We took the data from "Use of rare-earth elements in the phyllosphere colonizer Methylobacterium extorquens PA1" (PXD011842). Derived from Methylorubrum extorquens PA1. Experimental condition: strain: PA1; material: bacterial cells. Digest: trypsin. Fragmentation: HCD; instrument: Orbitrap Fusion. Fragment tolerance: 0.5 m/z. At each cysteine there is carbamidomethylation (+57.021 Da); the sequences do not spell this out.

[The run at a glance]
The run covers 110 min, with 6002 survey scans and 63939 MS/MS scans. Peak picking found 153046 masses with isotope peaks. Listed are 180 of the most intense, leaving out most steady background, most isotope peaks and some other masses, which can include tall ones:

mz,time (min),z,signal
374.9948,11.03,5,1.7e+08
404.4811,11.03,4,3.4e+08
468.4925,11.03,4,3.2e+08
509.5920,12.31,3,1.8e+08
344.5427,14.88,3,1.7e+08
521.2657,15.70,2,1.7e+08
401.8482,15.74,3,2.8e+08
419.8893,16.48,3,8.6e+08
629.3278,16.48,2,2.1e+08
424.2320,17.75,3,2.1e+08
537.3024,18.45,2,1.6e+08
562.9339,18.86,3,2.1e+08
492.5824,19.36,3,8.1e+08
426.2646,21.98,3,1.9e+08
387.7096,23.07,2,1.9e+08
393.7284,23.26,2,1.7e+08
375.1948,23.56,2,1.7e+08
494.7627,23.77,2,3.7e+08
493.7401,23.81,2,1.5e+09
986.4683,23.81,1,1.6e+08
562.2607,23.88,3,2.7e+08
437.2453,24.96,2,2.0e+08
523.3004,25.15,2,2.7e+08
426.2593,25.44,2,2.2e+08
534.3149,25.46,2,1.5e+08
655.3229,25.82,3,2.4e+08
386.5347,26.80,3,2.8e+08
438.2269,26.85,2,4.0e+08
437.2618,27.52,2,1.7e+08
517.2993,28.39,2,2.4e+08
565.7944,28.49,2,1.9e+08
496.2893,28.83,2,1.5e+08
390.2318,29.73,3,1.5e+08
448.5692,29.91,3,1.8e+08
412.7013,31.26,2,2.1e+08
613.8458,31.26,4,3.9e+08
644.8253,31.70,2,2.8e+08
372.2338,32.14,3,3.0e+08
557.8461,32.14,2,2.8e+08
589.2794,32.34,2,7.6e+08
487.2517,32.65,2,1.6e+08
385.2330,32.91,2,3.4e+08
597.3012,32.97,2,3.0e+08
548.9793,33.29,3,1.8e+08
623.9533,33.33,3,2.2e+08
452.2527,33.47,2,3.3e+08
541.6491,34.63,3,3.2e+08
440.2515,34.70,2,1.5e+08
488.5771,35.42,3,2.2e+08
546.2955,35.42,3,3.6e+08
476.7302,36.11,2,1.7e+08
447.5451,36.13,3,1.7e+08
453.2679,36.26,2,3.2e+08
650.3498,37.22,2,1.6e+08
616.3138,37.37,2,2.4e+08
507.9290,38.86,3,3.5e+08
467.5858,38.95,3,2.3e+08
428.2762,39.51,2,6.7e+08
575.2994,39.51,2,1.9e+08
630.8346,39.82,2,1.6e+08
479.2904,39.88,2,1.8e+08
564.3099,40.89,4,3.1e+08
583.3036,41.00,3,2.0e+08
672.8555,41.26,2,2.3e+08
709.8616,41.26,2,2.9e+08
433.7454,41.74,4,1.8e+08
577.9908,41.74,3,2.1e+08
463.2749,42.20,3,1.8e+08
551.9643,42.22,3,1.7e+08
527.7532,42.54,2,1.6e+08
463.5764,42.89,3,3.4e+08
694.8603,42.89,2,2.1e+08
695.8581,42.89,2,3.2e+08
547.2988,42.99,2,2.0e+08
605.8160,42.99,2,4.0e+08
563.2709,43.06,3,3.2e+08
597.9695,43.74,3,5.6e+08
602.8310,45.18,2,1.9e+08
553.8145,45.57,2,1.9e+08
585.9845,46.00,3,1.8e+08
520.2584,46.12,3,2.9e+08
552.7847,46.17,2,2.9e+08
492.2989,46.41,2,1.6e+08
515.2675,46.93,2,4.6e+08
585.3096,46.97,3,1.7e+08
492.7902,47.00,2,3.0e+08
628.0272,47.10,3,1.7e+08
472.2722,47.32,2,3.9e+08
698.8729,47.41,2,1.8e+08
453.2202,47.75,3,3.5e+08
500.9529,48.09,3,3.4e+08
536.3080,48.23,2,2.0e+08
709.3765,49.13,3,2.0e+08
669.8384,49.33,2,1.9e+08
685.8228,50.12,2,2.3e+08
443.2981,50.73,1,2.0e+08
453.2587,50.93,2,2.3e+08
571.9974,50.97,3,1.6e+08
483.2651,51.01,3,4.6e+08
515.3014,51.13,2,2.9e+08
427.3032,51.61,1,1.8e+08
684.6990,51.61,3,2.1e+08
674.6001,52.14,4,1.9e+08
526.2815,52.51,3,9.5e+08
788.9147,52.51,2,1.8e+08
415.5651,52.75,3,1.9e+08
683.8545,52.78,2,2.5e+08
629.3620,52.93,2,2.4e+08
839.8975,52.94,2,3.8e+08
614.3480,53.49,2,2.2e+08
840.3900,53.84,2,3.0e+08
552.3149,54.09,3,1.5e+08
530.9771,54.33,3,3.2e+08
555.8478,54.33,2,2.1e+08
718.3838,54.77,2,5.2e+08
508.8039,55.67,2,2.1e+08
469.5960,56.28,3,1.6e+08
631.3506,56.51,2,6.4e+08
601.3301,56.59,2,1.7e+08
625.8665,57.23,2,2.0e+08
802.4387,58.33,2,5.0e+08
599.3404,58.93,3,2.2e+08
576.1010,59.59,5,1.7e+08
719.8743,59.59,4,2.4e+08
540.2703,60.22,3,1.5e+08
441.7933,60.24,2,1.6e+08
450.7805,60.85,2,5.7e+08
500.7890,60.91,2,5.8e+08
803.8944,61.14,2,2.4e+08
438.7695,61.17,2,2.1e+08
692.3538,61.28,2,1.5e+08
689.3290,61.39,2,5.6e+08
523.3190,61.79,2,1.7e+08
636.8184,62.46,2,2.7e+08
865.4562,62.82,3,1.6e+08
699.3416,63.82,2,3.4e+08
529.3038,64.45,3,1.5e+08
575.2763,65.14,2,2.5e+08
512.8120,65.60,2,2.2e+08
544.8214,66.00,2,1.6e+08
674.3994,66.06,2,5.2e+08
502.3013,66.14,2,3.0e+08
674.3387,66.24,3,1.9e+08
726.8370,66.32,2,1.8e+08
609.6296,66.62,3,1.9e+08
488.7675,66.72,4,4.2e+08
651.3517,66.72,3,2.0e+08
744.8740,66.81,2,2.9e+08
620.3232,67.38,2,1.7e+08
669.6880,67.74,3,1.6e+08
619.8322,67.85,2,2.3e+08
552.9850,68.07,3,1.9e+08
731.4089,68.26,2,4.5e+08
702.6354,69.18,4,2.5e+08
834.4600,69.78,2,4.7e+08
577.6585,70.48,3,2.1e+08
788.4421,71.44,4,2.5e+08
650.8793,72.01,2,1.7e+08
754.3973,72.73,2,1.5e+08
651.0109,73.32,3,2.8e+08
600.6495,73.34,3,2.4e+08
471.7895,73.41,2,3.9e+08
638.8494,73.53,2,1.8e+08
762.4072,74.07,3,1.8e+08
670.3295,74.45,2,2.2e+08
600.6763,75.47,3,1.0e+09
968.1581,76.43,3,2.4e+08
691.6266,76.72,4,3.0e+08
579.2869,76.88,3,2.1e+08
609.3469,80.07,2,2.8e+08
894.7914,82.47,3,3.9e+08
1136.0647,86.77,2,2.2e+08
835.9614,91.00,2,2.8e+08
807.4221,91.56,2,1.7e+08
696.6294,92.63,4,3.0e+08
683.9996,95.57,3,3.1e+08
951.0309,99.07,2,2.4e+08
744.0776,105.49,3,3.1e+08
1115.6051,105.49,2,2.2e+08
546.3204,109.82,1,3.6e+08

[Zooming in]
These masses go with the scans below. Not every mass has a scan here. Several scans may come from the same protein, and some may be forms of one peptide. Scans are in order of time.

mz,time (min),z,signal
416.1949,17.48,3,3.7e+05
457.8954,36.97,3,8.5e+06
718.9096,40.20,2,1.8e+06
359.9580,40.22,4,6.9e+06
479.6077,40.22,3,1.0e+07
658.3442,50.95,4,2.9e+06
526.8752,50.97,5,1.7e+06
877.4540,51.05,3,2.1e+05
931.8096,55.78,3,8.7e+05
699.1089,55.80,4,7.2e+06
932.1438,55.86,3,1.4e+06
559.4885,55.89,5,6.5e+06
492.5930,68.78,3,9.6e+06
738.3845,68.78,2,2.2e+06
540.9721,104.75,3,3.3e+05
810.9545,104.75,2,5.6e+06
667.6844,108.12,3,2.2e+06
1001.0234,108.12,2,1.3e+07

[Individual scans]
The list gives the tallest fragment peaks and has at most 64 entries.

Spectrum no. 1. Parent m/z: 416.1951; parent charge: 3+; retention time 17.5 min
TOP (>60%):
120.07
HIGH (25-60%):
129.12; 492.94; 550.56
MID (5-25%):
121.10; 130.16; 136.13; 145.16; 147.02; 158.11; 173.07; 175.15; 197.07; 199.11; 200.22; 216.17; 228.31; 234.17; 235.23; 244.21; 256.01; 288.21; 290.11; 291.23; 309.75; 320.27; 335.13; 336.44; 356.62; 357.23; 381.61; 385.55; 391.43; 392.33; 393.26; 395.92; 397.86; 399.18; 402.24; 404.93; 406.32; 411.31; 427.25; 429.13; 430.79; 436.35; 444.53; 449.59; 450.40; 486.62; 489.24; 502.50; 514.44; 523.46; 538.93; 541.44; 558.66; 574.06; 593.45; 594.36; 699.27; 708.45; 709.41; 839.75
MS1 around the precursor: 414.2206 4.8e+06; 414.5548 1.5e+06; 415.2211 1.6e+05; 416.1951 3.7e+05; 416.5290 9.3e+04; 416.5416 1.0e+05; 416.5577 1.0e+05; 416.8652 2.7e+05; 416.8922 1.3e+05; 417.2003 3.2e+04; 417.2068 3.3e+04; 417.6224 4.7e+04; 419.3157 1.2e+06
Ranking:
1. FDGRTYDTGSK: good
Peak identities:
- Imm-F, 120.07
- y(1)-H2O, 129.12
- Imm-Y, 136.13
- y(1), 147.02
- y(2)-H2O, 216.17
- y(2), 234.17
- b(3), 320.27
- y(4), 392.33
- y(4) isotope, 393.26
- y(9)++, 492.94
- y(10)++, 550.56

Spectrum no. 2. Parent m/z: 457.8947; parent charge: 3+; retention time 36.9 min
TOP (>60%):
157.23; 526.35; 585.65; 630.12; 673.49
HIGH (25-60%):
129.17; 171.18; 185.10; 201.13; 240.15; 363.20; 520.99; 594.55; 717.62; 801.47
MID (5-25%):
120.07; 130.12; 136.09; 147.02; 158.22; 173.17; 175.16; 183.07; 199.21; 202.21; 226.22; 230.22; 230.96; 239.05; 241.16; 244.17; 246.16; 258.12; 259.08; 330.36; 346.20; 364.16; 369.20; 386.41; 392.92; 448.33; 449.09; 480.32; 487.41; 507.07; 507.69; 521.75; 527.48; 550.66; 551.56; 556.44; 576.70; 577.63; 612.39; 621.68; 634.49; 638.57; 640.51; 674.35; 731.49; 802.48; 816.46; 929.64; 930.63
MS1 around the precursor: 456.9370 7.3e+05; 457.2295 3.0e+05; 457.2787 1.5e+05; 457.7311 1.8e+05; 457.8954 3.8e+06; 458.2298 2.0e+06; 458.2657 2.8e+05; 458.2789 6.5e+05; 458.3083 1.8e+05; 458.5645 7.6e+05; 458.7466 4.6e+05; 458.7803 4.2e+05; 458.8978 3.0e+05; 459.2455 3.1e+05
Ranking:
1. LAEEQKFYGMR: firm
Peak identities:
- Imm-F, 120.07
- Imm-Y, 136.09
- a(2) or y(1)-H2O, 157.23
- y(1), 175.16
- b(2), 185.10
- y(3)-NH3, 346.20
- y(3), 363.20
- y(4), 526.35
- y(4) isotope, 527.48
- y(9)++, 594.55
- y(10)++, 630.12
- y(5), 673.49
- y(5) isotope, 674.35
- y(6), 801.47
- y(6) isotope, 802.48
- y(7), 929.64
- y(7) isotope, 930.63

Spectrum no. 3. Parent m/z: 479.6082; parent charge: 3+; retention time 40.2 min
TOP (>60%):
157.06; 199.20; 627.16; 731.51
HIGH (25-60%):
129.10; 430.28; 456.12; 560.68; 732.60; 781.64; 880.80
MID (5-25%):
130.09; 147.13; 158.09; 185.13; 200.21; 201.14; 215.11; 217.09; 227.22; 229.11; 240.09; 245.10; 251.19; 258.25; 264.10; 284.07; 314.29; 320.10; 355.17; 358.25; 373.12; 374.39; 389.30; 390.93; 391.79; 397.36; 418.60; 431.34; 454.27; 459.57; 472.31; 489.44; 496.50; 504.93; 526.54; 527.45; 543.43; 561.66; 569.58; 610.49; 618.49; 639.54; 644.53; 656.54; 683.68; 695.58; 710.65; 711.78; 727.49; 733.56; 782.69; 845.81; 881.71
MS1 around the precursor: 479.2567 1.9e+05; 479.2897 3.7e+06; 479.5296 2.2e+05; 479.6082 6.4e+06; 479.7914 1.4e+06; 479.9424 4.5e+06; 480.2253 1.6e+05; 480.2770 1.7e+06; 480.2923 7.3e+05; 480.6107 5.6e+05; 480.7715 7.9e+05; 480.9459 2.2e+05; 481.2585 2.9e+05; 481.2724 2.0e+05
Ranking:
1. ALDEKVAALHLEK: firm
Peak identities:
- y(1), 147.13
- b(2), 185.13
- y(2)-H2O, 258.25
- y(4)++, 264.10
- y(3), 389.30
- y(11)+++, 418.60
- y(12)+++ or b(9)++, 456.12
- y(9)++, 504.93
- y(4), 526.54
- y(4) isotope, 527.45
- y(10)++, 569.58
- y(11)++, 627.16
- y(5), 639.54
- b(6), 656.54
- y(12)++, 683.68
- y(6), 710.65
- b(7), 727.49
- y(7), 781.64
- y(7) isotope, 782.69
- y(8), 880.80
- y(8) isotope, 881.71

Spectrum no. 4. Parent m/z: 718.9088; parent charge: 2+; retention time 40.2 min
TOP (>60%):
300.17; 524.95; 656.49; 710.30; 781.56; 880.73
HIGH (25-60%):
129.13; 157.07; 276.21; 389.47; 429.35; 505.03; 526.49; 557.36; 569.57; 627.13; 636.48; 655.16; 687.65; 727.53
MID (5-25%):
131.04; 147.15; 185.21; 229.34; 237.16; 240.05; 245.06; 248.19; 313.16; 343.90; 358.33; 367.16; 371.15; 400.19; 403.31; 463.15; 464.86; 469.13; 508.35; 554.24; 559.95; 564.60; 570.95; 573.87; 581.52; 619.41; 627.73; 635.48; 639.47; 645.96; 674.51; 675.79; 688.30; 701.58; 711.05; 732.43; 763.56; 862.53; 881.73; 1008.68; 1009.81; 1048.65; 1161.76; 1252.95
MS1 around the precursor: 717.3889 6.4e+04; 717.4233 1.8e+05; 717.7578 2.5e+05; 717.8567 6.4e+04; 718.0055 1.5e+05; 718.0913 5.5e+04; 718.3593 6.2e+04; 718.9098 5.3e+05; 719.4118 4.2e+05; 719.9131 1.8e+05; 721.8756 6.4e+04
Same neutral mass as scan 3, at another charge and at about the same time. Shared peaks include scan 3's y(3), y(4), y(5), y(7), y(8), y(9)++, y(10)++ and y(11)++.
Ranking:
1. ALDEKVAALHLEK: firm
Peak identities:
- y(1)-H2O, 129.13
- y(1), 147.15
- a(2), 157.07
- b(2), 185.21
- y(2), 276.21
- b(3), 300.17
- y(3), 389.47
- b(4), 429.35
- y(9)++, 505.03
- y(4)-H2O, 508.35
- b(10)++, 524.95
- y(4), 526.49
- b(5), 557.36
- y(10)++, 569.57
- y(11)++, 627.13
- y(5), 639.47
- b(6), 656.49
- precursor-H2O++, 710.30
- b(7), 727.53
- y(7)-H2O, 763.56
- y(7), 781.56
- y(8), 880.73
- y(8) isotope, 881.73
- y(9), 1008.68
- b(10), 1048.65
- b(11), 1161.76
- y(11), 1252.95

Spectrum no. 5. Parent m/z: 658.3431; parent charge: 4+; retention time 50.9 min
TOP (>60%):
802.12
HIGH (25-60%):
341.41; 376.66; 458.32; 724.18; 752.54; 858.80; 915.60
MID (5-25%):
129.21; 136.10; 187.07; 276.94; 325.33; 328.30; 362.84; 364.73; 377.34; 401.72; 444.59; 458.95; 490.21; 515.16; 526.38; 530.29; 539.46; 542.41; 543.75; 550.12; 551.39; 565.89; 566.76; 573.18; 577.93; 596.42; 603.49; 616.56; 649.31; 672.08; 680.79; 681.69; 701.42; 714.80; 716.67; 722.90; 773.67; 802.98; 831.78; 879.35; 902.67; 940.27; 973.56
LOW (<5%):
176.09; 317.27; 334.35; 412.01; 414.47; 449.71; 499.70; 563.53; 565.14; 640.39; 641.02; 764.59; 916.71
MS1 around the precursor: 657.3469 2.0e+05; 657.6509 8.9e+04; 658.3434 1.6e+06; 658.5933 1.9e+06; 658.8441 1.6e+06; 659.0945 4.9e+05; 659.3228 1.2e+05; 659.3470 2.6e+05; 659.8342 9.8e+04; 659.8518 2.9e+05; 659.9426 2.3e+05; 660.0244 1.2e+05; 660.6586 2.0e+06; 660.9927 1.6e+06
Ranking:
1. LRPDQAAYIGVSQTGPFKPEHYR: firm
Peak identities:
- Imm-Y, 136.10
- b(6)++, 341.41
- b(7)++, 376.66
- b(8)++ or y(3)-NH3, 458.32
- b(9)++, 515.16
- b(10)++, 543.75
- y(9)++, 565.89
- y(10)++, 616.56
- y(11)++, 680.79
- y(5), 701.42
- y(12)++, 724.18
- b(7), 752.54
- y(13)++, 773.67
- y(14)++, 802.12
- y(15)++, 858.80
- b(8), 915.60
- b(8) isotope, 916.71
- y(16)++, 940.27

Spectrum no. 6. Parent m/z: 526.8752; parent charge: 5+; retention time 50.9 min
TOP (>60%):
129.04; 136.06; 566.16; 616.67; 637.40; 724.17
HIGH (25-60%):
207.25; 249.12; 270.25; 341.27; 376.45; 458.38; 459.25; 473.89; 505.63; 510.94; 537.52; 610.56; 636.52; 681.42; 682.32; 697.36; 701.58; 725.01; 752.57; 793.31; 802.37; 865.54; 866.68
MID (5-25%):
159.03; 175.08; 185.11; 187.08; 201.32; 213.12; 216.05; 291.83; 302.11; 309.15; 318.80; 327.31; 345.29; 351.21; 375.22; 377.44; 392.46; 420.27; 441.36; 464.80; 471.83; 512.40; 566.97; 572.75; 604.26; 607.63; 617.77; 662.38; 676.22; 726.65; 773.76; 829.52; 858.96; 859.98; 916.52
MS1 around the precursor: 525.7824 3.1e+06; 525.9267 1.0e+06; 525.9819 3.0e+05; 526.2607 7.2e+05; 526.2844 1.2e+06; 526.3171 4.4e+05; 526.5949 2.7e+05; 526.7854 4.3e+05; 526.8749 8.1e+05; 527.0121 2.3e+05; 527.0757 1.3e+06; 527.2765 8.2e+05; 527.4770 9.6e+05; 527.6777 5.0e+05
The same neutral mass as scan 5, in a different charge state and at about the same time. Recurring here: that scan's b(6)++, b(7), y(5), y(9)++, y(10)++, y(12)++, y(13)++ and y(14)++.
Ranking:
1. LRPDQAAYIGVSQTGPFKPEHYR: firm
Peak identities:
- Imm-Y, 136.06
- y(1), 175.08
- b(2), 270.25
- b(6)++, 341.27
- b(8)++ or y(3)-NH3, 458.38
- y(8)++, 537.52
- y(9)++, 566.16
- y(4), 604.26
- b(5), 610.56
- y(10)++, 616.67
- b(12)++, 636.52
- b(6), 681.42
- b(6) isotope, 682.32
- y(5), 701.58
- y(12)++, 724.17
- b(7), 752.57
- y(13)++, 773.76
- y(14)++, 802.37
- y(6), 829.52

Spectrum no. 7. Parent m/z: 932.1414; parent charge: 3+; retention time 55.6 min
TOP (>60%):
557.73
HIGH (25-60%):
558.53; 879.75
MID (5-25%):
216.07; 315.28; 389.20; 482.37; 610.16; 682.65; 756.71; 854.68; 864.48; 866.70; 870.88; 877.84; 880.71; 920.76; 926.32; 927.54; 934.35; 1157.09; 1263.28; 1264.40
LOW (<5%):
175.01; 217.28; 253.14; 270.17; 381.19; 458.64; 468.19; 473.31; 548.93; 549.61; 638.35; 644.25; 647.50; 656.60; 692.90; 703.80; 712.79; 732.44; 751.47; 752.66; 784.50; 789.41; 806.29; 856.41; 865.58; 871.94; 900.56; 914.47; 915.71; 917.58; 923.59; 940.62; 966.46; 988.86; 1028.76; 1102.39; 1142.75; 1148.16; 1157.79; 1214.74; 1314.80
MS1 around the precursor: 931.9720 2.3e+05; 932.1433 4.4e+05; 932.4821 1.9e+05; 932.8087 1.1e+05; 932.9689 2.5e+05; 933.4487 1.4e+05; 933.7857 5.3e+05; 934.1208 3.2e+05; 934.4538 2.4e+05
Ranking:
1. LRPDQAAYIGVSQ[+0.9840]TGPFKPEHYRY: tentative
2. LRPDQAAYIGVSQTGPFKPEHYRY selected as M+1: tentative
Peak identities for the first candidate:
- b(2), 270.17
- b(4), 482.37
- y(4), 638.35
- b(14)++, 751.47
- b(7), 752.66
- y(6), 864.48
- y(6) isotope, 865.58
- precursor-H2O+++, 926.32
- y(16)++, 940.62
- b(9), 1028.76
- y(20)++, 1157.09
- y(21)++, 1214.74
- y(22)++, 1263.28

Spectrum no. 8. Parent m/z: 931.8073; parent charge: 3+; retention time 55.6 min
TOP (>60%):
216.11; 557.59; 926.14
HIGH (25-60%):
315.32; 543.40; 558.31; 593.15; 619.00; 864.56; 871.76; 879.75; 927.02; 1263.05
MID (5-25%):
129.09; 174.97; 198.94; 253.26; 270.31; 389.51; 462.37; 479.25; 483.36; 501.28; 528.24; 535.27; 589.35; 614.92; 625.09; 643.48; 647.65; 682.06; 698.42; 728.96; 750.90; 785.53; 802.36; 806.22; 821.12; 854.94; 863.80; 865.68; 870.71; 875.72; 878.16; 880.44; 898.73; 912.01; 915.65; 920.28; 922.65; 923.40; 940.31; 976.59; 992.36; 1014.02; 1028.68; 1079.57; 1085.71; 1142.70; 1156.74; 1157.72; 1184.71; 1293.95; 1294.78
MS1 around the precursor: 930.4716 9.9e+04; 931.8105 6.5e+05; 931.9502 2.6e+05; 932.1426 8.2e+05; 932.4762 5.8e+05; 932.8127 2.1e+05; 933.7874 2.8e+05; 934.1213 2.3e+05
Relative to scan 5, the neutral mass is about 163.06 Da heavier. The peaks in common include scan 5's b(8) and b(10)++. Shifted by that mass, divided by the ion's charge: that scan's y(5) to 864.56 (y(6) here), y(9)++ to 647.65 (y(10)++ here), y(13)++ to 854.94 (y(14)++ here), y(15)++ to 940.31 (y(16)++ here).
Ranking:
1. LRPDQAAYIGVSQTGPFKPEHYRY: firm
Peak identities:
- b(2)-NH3, 253.26
- b(2), 270.31
- y(3)-H2O, 483.36
- y(3), 501.28
- b(10)++, 543.40
- b(11)++, 593.15
- y(9)++, 619.00
- y(10)++, 647.65
- y(19)+++, 728.96
- b(14)++, 750.90
- y(14)++, 854.94
- y(6), 864.56
- y(6) isotope, 865.68
- b(23)+++, 871.76
- b(8), 915.65
- precursor-H2O+++, 926.14
- y(16)++, 940.31
- y(7), 992.36
- b(19)++, 1014.02
- b(9), 1028.68
- b(10), 1085.71
- y(20)++ or a(11), 1156.74
- b(11), 1184.71
- y(22)++, 1263.05
- y(10), 1293.95

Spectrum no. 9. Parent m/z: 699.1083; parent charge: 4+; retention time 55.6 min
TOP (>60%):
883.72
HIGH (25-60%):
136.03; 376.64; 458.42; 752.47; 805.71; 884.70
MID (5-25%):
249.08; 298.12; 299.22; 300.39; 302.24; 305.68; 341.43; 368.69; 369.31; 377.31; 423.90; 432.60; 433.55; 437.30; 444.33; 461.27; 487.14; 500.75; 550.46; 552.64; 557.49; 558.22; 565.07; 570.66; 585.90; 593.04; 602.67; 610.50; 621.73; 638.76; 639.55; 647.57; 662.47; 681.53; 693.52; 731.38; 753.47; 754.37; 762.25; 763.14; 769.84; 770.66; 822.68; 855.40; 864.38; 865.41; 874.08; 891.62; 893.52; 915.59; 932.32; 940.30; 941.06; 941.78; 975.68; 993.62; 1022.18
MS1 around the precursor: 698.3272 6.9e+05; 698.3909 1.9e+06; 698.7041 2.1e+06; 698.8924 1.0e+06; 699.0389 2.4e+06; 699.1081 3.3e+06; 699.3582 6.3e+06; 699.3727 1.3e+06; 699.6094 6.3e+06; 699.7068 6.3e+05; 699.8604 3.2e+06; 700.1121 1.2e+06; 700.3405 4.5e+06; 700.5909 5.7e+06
Same neutral mass as scan 8, at another charge and at about the same time. The peaks in common include scan 8's b(8), b(11)++, y(6), y(10)++, y(14)++ and y(16)++.
Ranking:
1. LRPDQAAYIGVSQTGPFKPEHYRY: firm
Peak identities:
- Imm-Y, 136.03
- b(5)++, 305.68
- b(6)++, 341.43
- b(7)++, 376.64
- b(8)++, 458.42
- b(11)++, 593.04
- b(5), 610.50
- y(10)++, 647.57
- b(6), 681.53
- b(7), 752.47
- b(7) isotope, 753.47
- y(12)++, 762.25
- y(13)++, 805.71
- y(14)++, 855.40
- y(6), 864.38
- y(6) isotope, 865.41
- y(15)++, 883.72
- b(8), 915.59
- y(16)++, 940.30

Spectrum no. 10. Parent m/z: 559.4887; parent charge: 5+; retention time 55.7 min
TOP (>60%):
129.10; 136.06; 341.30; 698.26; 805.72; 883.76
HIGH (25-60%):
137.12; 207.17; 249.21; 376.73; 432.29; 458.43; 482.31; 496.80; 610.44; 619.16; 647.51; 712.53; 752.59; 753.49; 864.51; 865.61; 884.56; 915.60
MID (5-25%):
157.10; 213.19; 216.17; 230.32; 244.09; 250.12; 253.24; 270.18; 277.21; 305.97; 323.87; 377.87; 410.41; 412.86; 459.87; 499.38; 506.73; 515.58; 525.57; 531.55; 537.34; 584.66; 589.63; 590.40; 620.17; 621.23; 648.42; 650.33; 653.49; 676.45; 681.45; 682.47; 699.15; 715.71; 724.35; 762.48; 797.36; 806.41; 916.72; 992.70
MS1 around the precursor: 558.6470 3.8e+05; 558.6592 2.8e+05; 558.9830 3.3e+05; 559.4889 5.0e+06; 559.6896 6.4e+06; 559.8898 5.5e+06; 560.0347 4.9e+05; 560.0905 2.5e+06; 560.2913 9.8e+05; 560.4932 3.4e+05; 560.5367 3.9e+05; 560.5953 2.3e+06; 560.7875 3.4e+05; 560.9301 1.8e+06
Same neutral mass as scan 9, in a different charge state and at about the same time. Shared peaks include that scan's b(7), b(7)++, b(8), b(8)++, y(6), y(10)++, y(13)++ and y(15)++.
Ranking:
1. LRPDQAAYIGVSQTGPFKPEHYRY: firm
Peak identities:
- Imm-Y, 136.06
- b(2)-NH3, 253.24
- b(2), 270.18
- b(5)++, 305.97
- b(6)++, 341.30
- b(7)++, 376.73
- b(8)++, 458.43
- b(4), 482.31
- y(7)++, 496.80
- b(5), 610.44
- y(10)++, 647.51
- a(6), 653.49
- b(6), 681.45
- b(7), 752.59
- b(7) isotope, 753.49
- y(13)++, 805.72
- y(6), 864.51
- y(15)++, 883.76
- b(8), 915.60
- b(8) isotope, 916.72
- y(7), 992.70

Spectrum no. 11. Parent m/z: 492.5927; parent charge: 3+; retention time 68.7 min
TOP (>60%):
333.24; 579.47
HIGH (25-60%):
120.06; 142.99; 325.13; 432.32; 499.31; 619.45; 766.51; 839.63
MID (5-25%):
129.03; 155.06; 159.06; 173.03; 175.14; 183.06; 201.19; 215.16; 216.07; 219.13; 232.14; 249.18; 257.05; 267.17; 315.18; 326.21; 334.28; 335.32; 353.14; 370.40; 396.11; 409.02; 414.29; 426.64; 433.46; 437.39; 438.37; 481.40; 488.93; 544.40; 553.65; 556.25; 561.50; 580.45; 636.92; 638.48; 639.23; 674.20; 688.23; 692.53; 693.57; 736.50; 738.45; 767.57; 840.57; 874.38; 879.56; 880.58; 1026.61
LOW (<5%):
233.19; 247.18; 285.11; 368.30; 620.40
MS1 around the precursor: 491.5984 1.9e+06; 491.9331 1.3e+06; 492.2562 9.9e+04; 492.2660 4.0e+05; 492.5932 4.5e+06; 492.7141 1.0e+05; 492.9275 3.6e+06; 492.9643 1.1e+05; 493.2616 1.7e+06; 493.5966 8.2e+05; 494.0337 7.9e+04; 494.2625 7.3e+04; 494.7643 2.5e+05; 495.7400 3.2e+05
Ranking:
1. EAGIEHFIFVTGR: firm
Peak identities:
- Imm-F, 120.06
- y(1), 175.14
- b(2)-H2O, 183.06
- b(2), 201.19
- y(2)-NH3, 215.16
- y(2), 232.14
- y(3)-H2O, 315.18
- y(3), 333.24
- y(4)-H2O, 414.29
- y(4), 432.32
- y(4) isotope, 433.46
- y(8)++, 488.93
- y(9)-H2O++, 544.40
- y(9)++, 553.65
- y(5), 579.47
- y(5) isotope, 580.45
- y(11)++, 638.48
- y(12)++, 674.20
- y(6), 692.53
- y(6) isotope, 693.57
- y(7), 839.63
- y(7) isotope, 840.57
- b(9)-H2O, 1026.61

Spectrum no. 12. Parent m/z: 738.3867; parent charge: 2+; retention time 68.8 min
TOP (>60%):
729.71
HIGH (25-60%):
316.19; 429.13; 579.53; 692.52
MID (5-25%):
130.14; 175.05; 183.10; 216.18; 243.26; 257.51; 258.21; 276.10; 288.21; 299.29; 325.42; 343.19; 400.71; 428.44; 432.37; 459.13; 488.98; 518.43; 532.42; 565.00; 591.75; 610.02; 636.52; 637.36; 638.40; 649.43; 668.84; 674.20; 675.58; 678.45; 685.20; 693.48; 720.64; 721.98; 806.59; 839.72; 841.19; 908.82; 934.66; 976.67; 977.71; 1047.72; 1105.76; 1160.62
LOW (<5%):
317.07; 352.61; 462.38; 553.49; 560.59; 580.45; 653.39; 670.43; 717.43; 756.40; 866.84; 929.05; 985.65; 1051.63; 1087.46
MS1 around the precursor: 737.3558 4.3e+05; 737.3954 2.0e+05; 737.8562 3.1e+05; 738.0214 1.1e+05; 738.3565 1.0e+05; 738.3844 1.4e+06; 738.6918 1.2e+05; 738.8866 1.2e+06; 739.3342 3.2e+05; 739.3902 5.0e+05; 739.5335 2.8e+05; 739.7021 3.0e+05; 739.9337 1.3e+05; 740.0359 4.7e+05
The same neutral mass as scan 11, in a different charge state and at about the same time. The peaks in common include that scan's y(4), y(5), y(6), y(7), y(8)++, y(9)++, y(11)++ and y(12)++.
Ranking:
1. EAGIEHFIFVTGR: firm
Peak identities:
- b(2)-H2O, 183.10
- b(3), 258.21
- y(3)-NH3, 316.19
- a(4), 343.19
- y(4), 432.37
- y(8)++, 488.98
- y(9)++, 553.49
- y(5), 579.53
- y(5) isotope, 580.45
- y(10)++, 610.02
- b(6), 637.36
- y(11)++, 638.40
- y(12)++, 674.20
- y(6)-NH3, 675.58
- y(6), 692.52
- y(6) isotope, 693.48
- precursor-H2O++, 729.71
- y(7), 839.72
- y(8), 976.67
- y(8) isotope, 977.71
- y(9), 1105.76

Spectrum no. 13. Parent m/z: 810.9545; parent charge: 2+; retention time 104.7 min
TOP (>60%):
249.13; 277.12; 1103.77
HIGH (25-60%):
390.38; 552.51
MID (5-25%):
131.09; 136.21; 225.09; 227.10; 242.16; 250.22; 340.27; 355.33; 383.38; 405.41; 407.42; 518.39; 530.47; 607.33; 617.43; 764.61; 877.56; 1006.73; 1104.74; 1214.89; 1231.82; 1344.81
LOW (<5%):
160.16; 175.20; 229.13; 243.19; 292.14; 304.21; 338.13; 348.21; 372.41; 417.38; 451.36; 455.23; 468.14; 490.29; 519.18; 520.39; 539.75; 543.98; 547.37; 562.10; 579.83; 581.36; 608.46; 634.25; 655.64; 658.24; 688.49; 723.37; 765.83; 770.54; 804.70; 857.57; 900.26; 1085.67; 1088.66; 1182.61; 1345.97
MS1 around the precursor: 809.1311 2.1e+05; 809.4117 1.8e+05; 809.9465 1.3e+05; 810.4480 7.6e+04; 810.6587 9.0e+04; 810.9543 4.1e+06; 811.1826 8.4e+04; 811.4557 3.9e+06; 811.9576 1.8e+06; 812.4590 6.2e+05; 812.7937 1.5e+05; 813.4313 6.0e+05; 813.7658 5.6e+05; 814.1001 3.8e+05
Ranking:
1. YILQPEIFSILER: firm
Peak identities:
- y(1), 175.20
- a(2), 249.13
- b(2), 277.12
- y(2), 304.21
- b(3)-H2O, 372.41
- b(3), 390.38
- y(3), 417.38
- b(4), 518.39
- y(4), 530.47
- y(9)++, 552.51
- y(5), 617.43
- y(6), 764.61
- b(7), 857.57
- y(7), 877.56
- y(8), 1006.73
- y(9)-H2O, 1085.67
- y(9), 1103.77
- y(9) isotope, 1104.74
- y(10), 1231.82
- y(11), 1344.81
- y(11) isotope, 1345.97

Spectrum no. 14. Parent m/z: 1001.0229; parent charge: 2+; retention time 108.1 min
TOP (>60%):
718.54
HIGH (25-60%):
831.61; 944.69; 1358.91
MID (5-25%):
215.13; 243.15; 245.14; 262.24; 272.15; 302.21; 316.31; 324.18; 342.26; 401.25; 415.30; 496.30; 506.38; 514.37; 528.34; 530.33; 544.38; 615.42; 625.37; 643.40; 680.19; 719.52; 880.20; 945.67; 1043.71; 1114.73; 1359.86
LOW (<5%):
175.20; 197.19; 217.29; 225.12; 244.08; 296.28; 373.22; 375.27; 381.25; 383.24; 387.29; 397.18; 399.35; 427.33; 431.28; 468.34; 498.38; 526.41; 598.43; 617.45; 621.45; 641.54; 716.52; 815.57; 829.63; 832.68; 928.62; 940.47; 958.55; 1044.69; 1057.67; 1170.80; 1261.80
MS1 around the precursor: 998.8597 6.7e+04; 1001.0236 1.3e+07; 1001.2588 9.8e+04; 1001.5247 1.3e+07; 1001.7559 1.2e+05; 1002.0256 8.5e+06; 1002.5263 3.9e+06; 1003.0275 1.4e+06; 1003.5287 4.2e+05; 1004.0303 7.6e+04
Ranking:
1. EIVGDEPFAVLLPDMLSR: firm
Peak identities:
- y(1), 175.20
- a(2), 215.13
- b(2), 243.15
- y(2)-NH3, 245.14
- y(2), 262.24
- b(3)-H2O, 324.18
- b(3), 342.26
- y(3), 375.27
- b(4)-H2O, 381.25
- b(4), 399.35
- b(5)-H2O, 496.30
- y(4), 506.38
- b(5), 514.37
- a(6), 615.42
- y(5), 621.45
- b(6)-H2O, 625.37
- b(6), 643.40
- y(12)++, 680.19
- y(6), 718.54
- y(6) isotope, 719.52
- y(7), 831.61
- y(7) isotope, 832.68
- y(16)++, 880.20
- b(9)-H2O, 940.47
- y(8), 944.69
- y(8) isotope, 945.67
- b(9), 958.55
- y(9), 1043.71
- y(9) isotope, 1044.69
- b(10), 1057.67
- y(10), 1114.73
- b(11), 1170.80
- y(11), 1261.80
- y(12), 1358.91
- y(12) isotope, 1359.86

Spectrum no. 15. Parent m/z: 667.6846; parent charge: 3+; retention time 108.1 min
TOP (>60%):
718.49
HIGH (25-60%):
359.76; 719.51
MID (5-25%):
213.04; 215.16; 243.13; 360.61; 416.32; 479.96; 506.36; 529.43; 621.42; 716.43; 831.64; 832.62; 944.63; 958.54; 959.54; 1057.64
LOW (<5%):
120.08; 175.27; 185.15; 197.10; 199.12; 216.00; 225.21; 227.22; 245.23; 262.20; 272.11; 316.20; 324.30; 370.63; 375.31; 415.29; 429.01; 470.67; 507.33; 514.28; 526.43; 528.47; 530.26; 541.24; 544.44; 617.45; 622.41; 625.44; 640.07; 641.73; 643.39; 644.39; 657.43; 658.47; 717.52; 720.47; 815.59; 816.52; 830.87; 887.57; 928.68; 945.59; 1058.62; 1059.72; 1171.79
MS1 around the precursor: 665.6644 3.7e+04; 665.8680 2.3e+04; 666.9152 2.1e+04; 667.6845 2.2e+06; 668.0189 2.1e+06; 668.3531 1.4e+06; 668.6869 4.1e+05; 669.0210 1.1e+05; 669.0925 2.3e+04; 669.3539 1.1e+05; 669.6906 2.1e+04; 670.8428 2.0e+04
Same neutral mass as scan 14, in a different charge state and at about the same time. Shared peaks include scan 14's y(1), y(2), y(3), y(4), y(5), y(6), y(7) and y(8).
Ranking:
1. EIVGDEPFAVLLPDMLSR: firm
Peak identities:
- Imm-F, 120.08
- y(1), 175.27
- a(2), 215.16
- b(2)-H2O, 225.21
- y(2)-NH3, 245.23
- y(2), 262.20
- b(3)-H2O, 324.30
- y(6)++, 359.76
- y(3), 375.31
- y(7)++, 416.32
- b(9)++, 479.96
- y(4), 506.36
- y(4) isotope, 507.33
- b(5), 514.28
- b(10)++, 529.43
- y(5), 621.42
- b(6)-H2O, 625.44
- b(6), 643.39
- y(6), 718.49
- y(6) isotope, 719.51
- y(7), 831.64
- y(7) isotope, 832.62
- b(8), 887.57
- y(8), 944.63
- y(8) isotope, 945.59
- b(9), 958.54
- b(9) isotope, 959.54
- b(10), 1057.64
- b(10) isotope, 1058.62

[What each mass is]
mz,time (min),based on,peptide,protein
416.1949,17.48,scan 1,FDGRTYDTGSK,UTP--glucose-1-phosphate uridylyltransferase (B7KVL0)
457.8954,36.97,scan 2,LAEEQKFYGMR,UTP--glucose-1-phosphate uridylyltransferase (B7KVL0)
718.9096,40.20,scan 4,ALDEKVAALHLEK,ahcY
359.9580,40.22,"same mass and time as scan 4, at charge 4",ALDEKVAALHLEK,ahcY
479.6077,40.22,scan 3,ALDEKVAALHLEK,ahcY
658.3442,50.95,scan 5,LRPDQAAYIGVSQTGPFKPEHYR,ahcY
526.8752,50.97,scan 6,LRPDQAAYIGVSQTGPFKPEHYR,ahcY
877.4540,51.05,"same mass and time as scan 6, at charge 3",LRPDQAAYIGVSQTGPFKPEHYR,ahcY
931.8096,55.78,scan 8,LRPDQAAYIGVSQTGPFKPEHYRY,ahcY
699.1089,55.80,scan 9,LRPDQAAYIGVSQTGPFKPEHYRY,ahcY
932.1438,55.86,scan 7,LRPDQAAYIGVSQ[+0.9840]TGPFKPEHYRY (only a guess),"ahcY, if the peptide is right"
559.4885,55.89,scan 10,LRPDQAAYIGVSQTGPFKPEHYRY,ahcY
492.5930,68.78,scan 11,EAGIEHFIFVTGR,UTP--glucose-1-phosphate uridylyltransferase (B7KVL0)
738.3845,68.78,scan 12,EAGIEHFIFVTGR,UTP--glucose-1-phosphate uridylyltransferase (B7KVL0)
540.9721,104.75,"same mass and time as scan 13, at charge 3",YILQPEIFSILER,UTP--glucose-1-phosphate uridylyltransferase (B7KVL0)
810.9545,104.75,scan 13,YILQPEIFSILER,UTP--glucose-1-phosphate uridylyltransferase (B7KVL0)
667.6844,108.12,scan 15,EIVGDEPFAVLLPDMLSR,UTP--glucose-1-phosphate uridylyltransferase (B7KVL0)
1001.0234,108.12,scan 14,EIVGDEPFAVLLPDMLSR,UTP--glucose-1-phosphate uridylyltransferase (B7KVL0)

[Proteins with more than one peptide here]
- Scans 1, 2, 11, 12, 13, 14 and 15: 5 peptides of UTP--glucose-1-phosphate uridylyltransferase (Mchl_3598, B7KVL0, Methylorubrum extorquens). These scans cover residues 52-64, 125-142, 210-222 and 240-261 of its 293 residues.
- Scans 3, 4, 5, 6, 8, 9 and 10: 3 peptides of Adenosylhomocysteinase (ahcY, A9VYP7, Methylorubrum extorquens). These scans cover residues 425-437 and 445-468 of its 468 residues. Scan 7 may belong here too.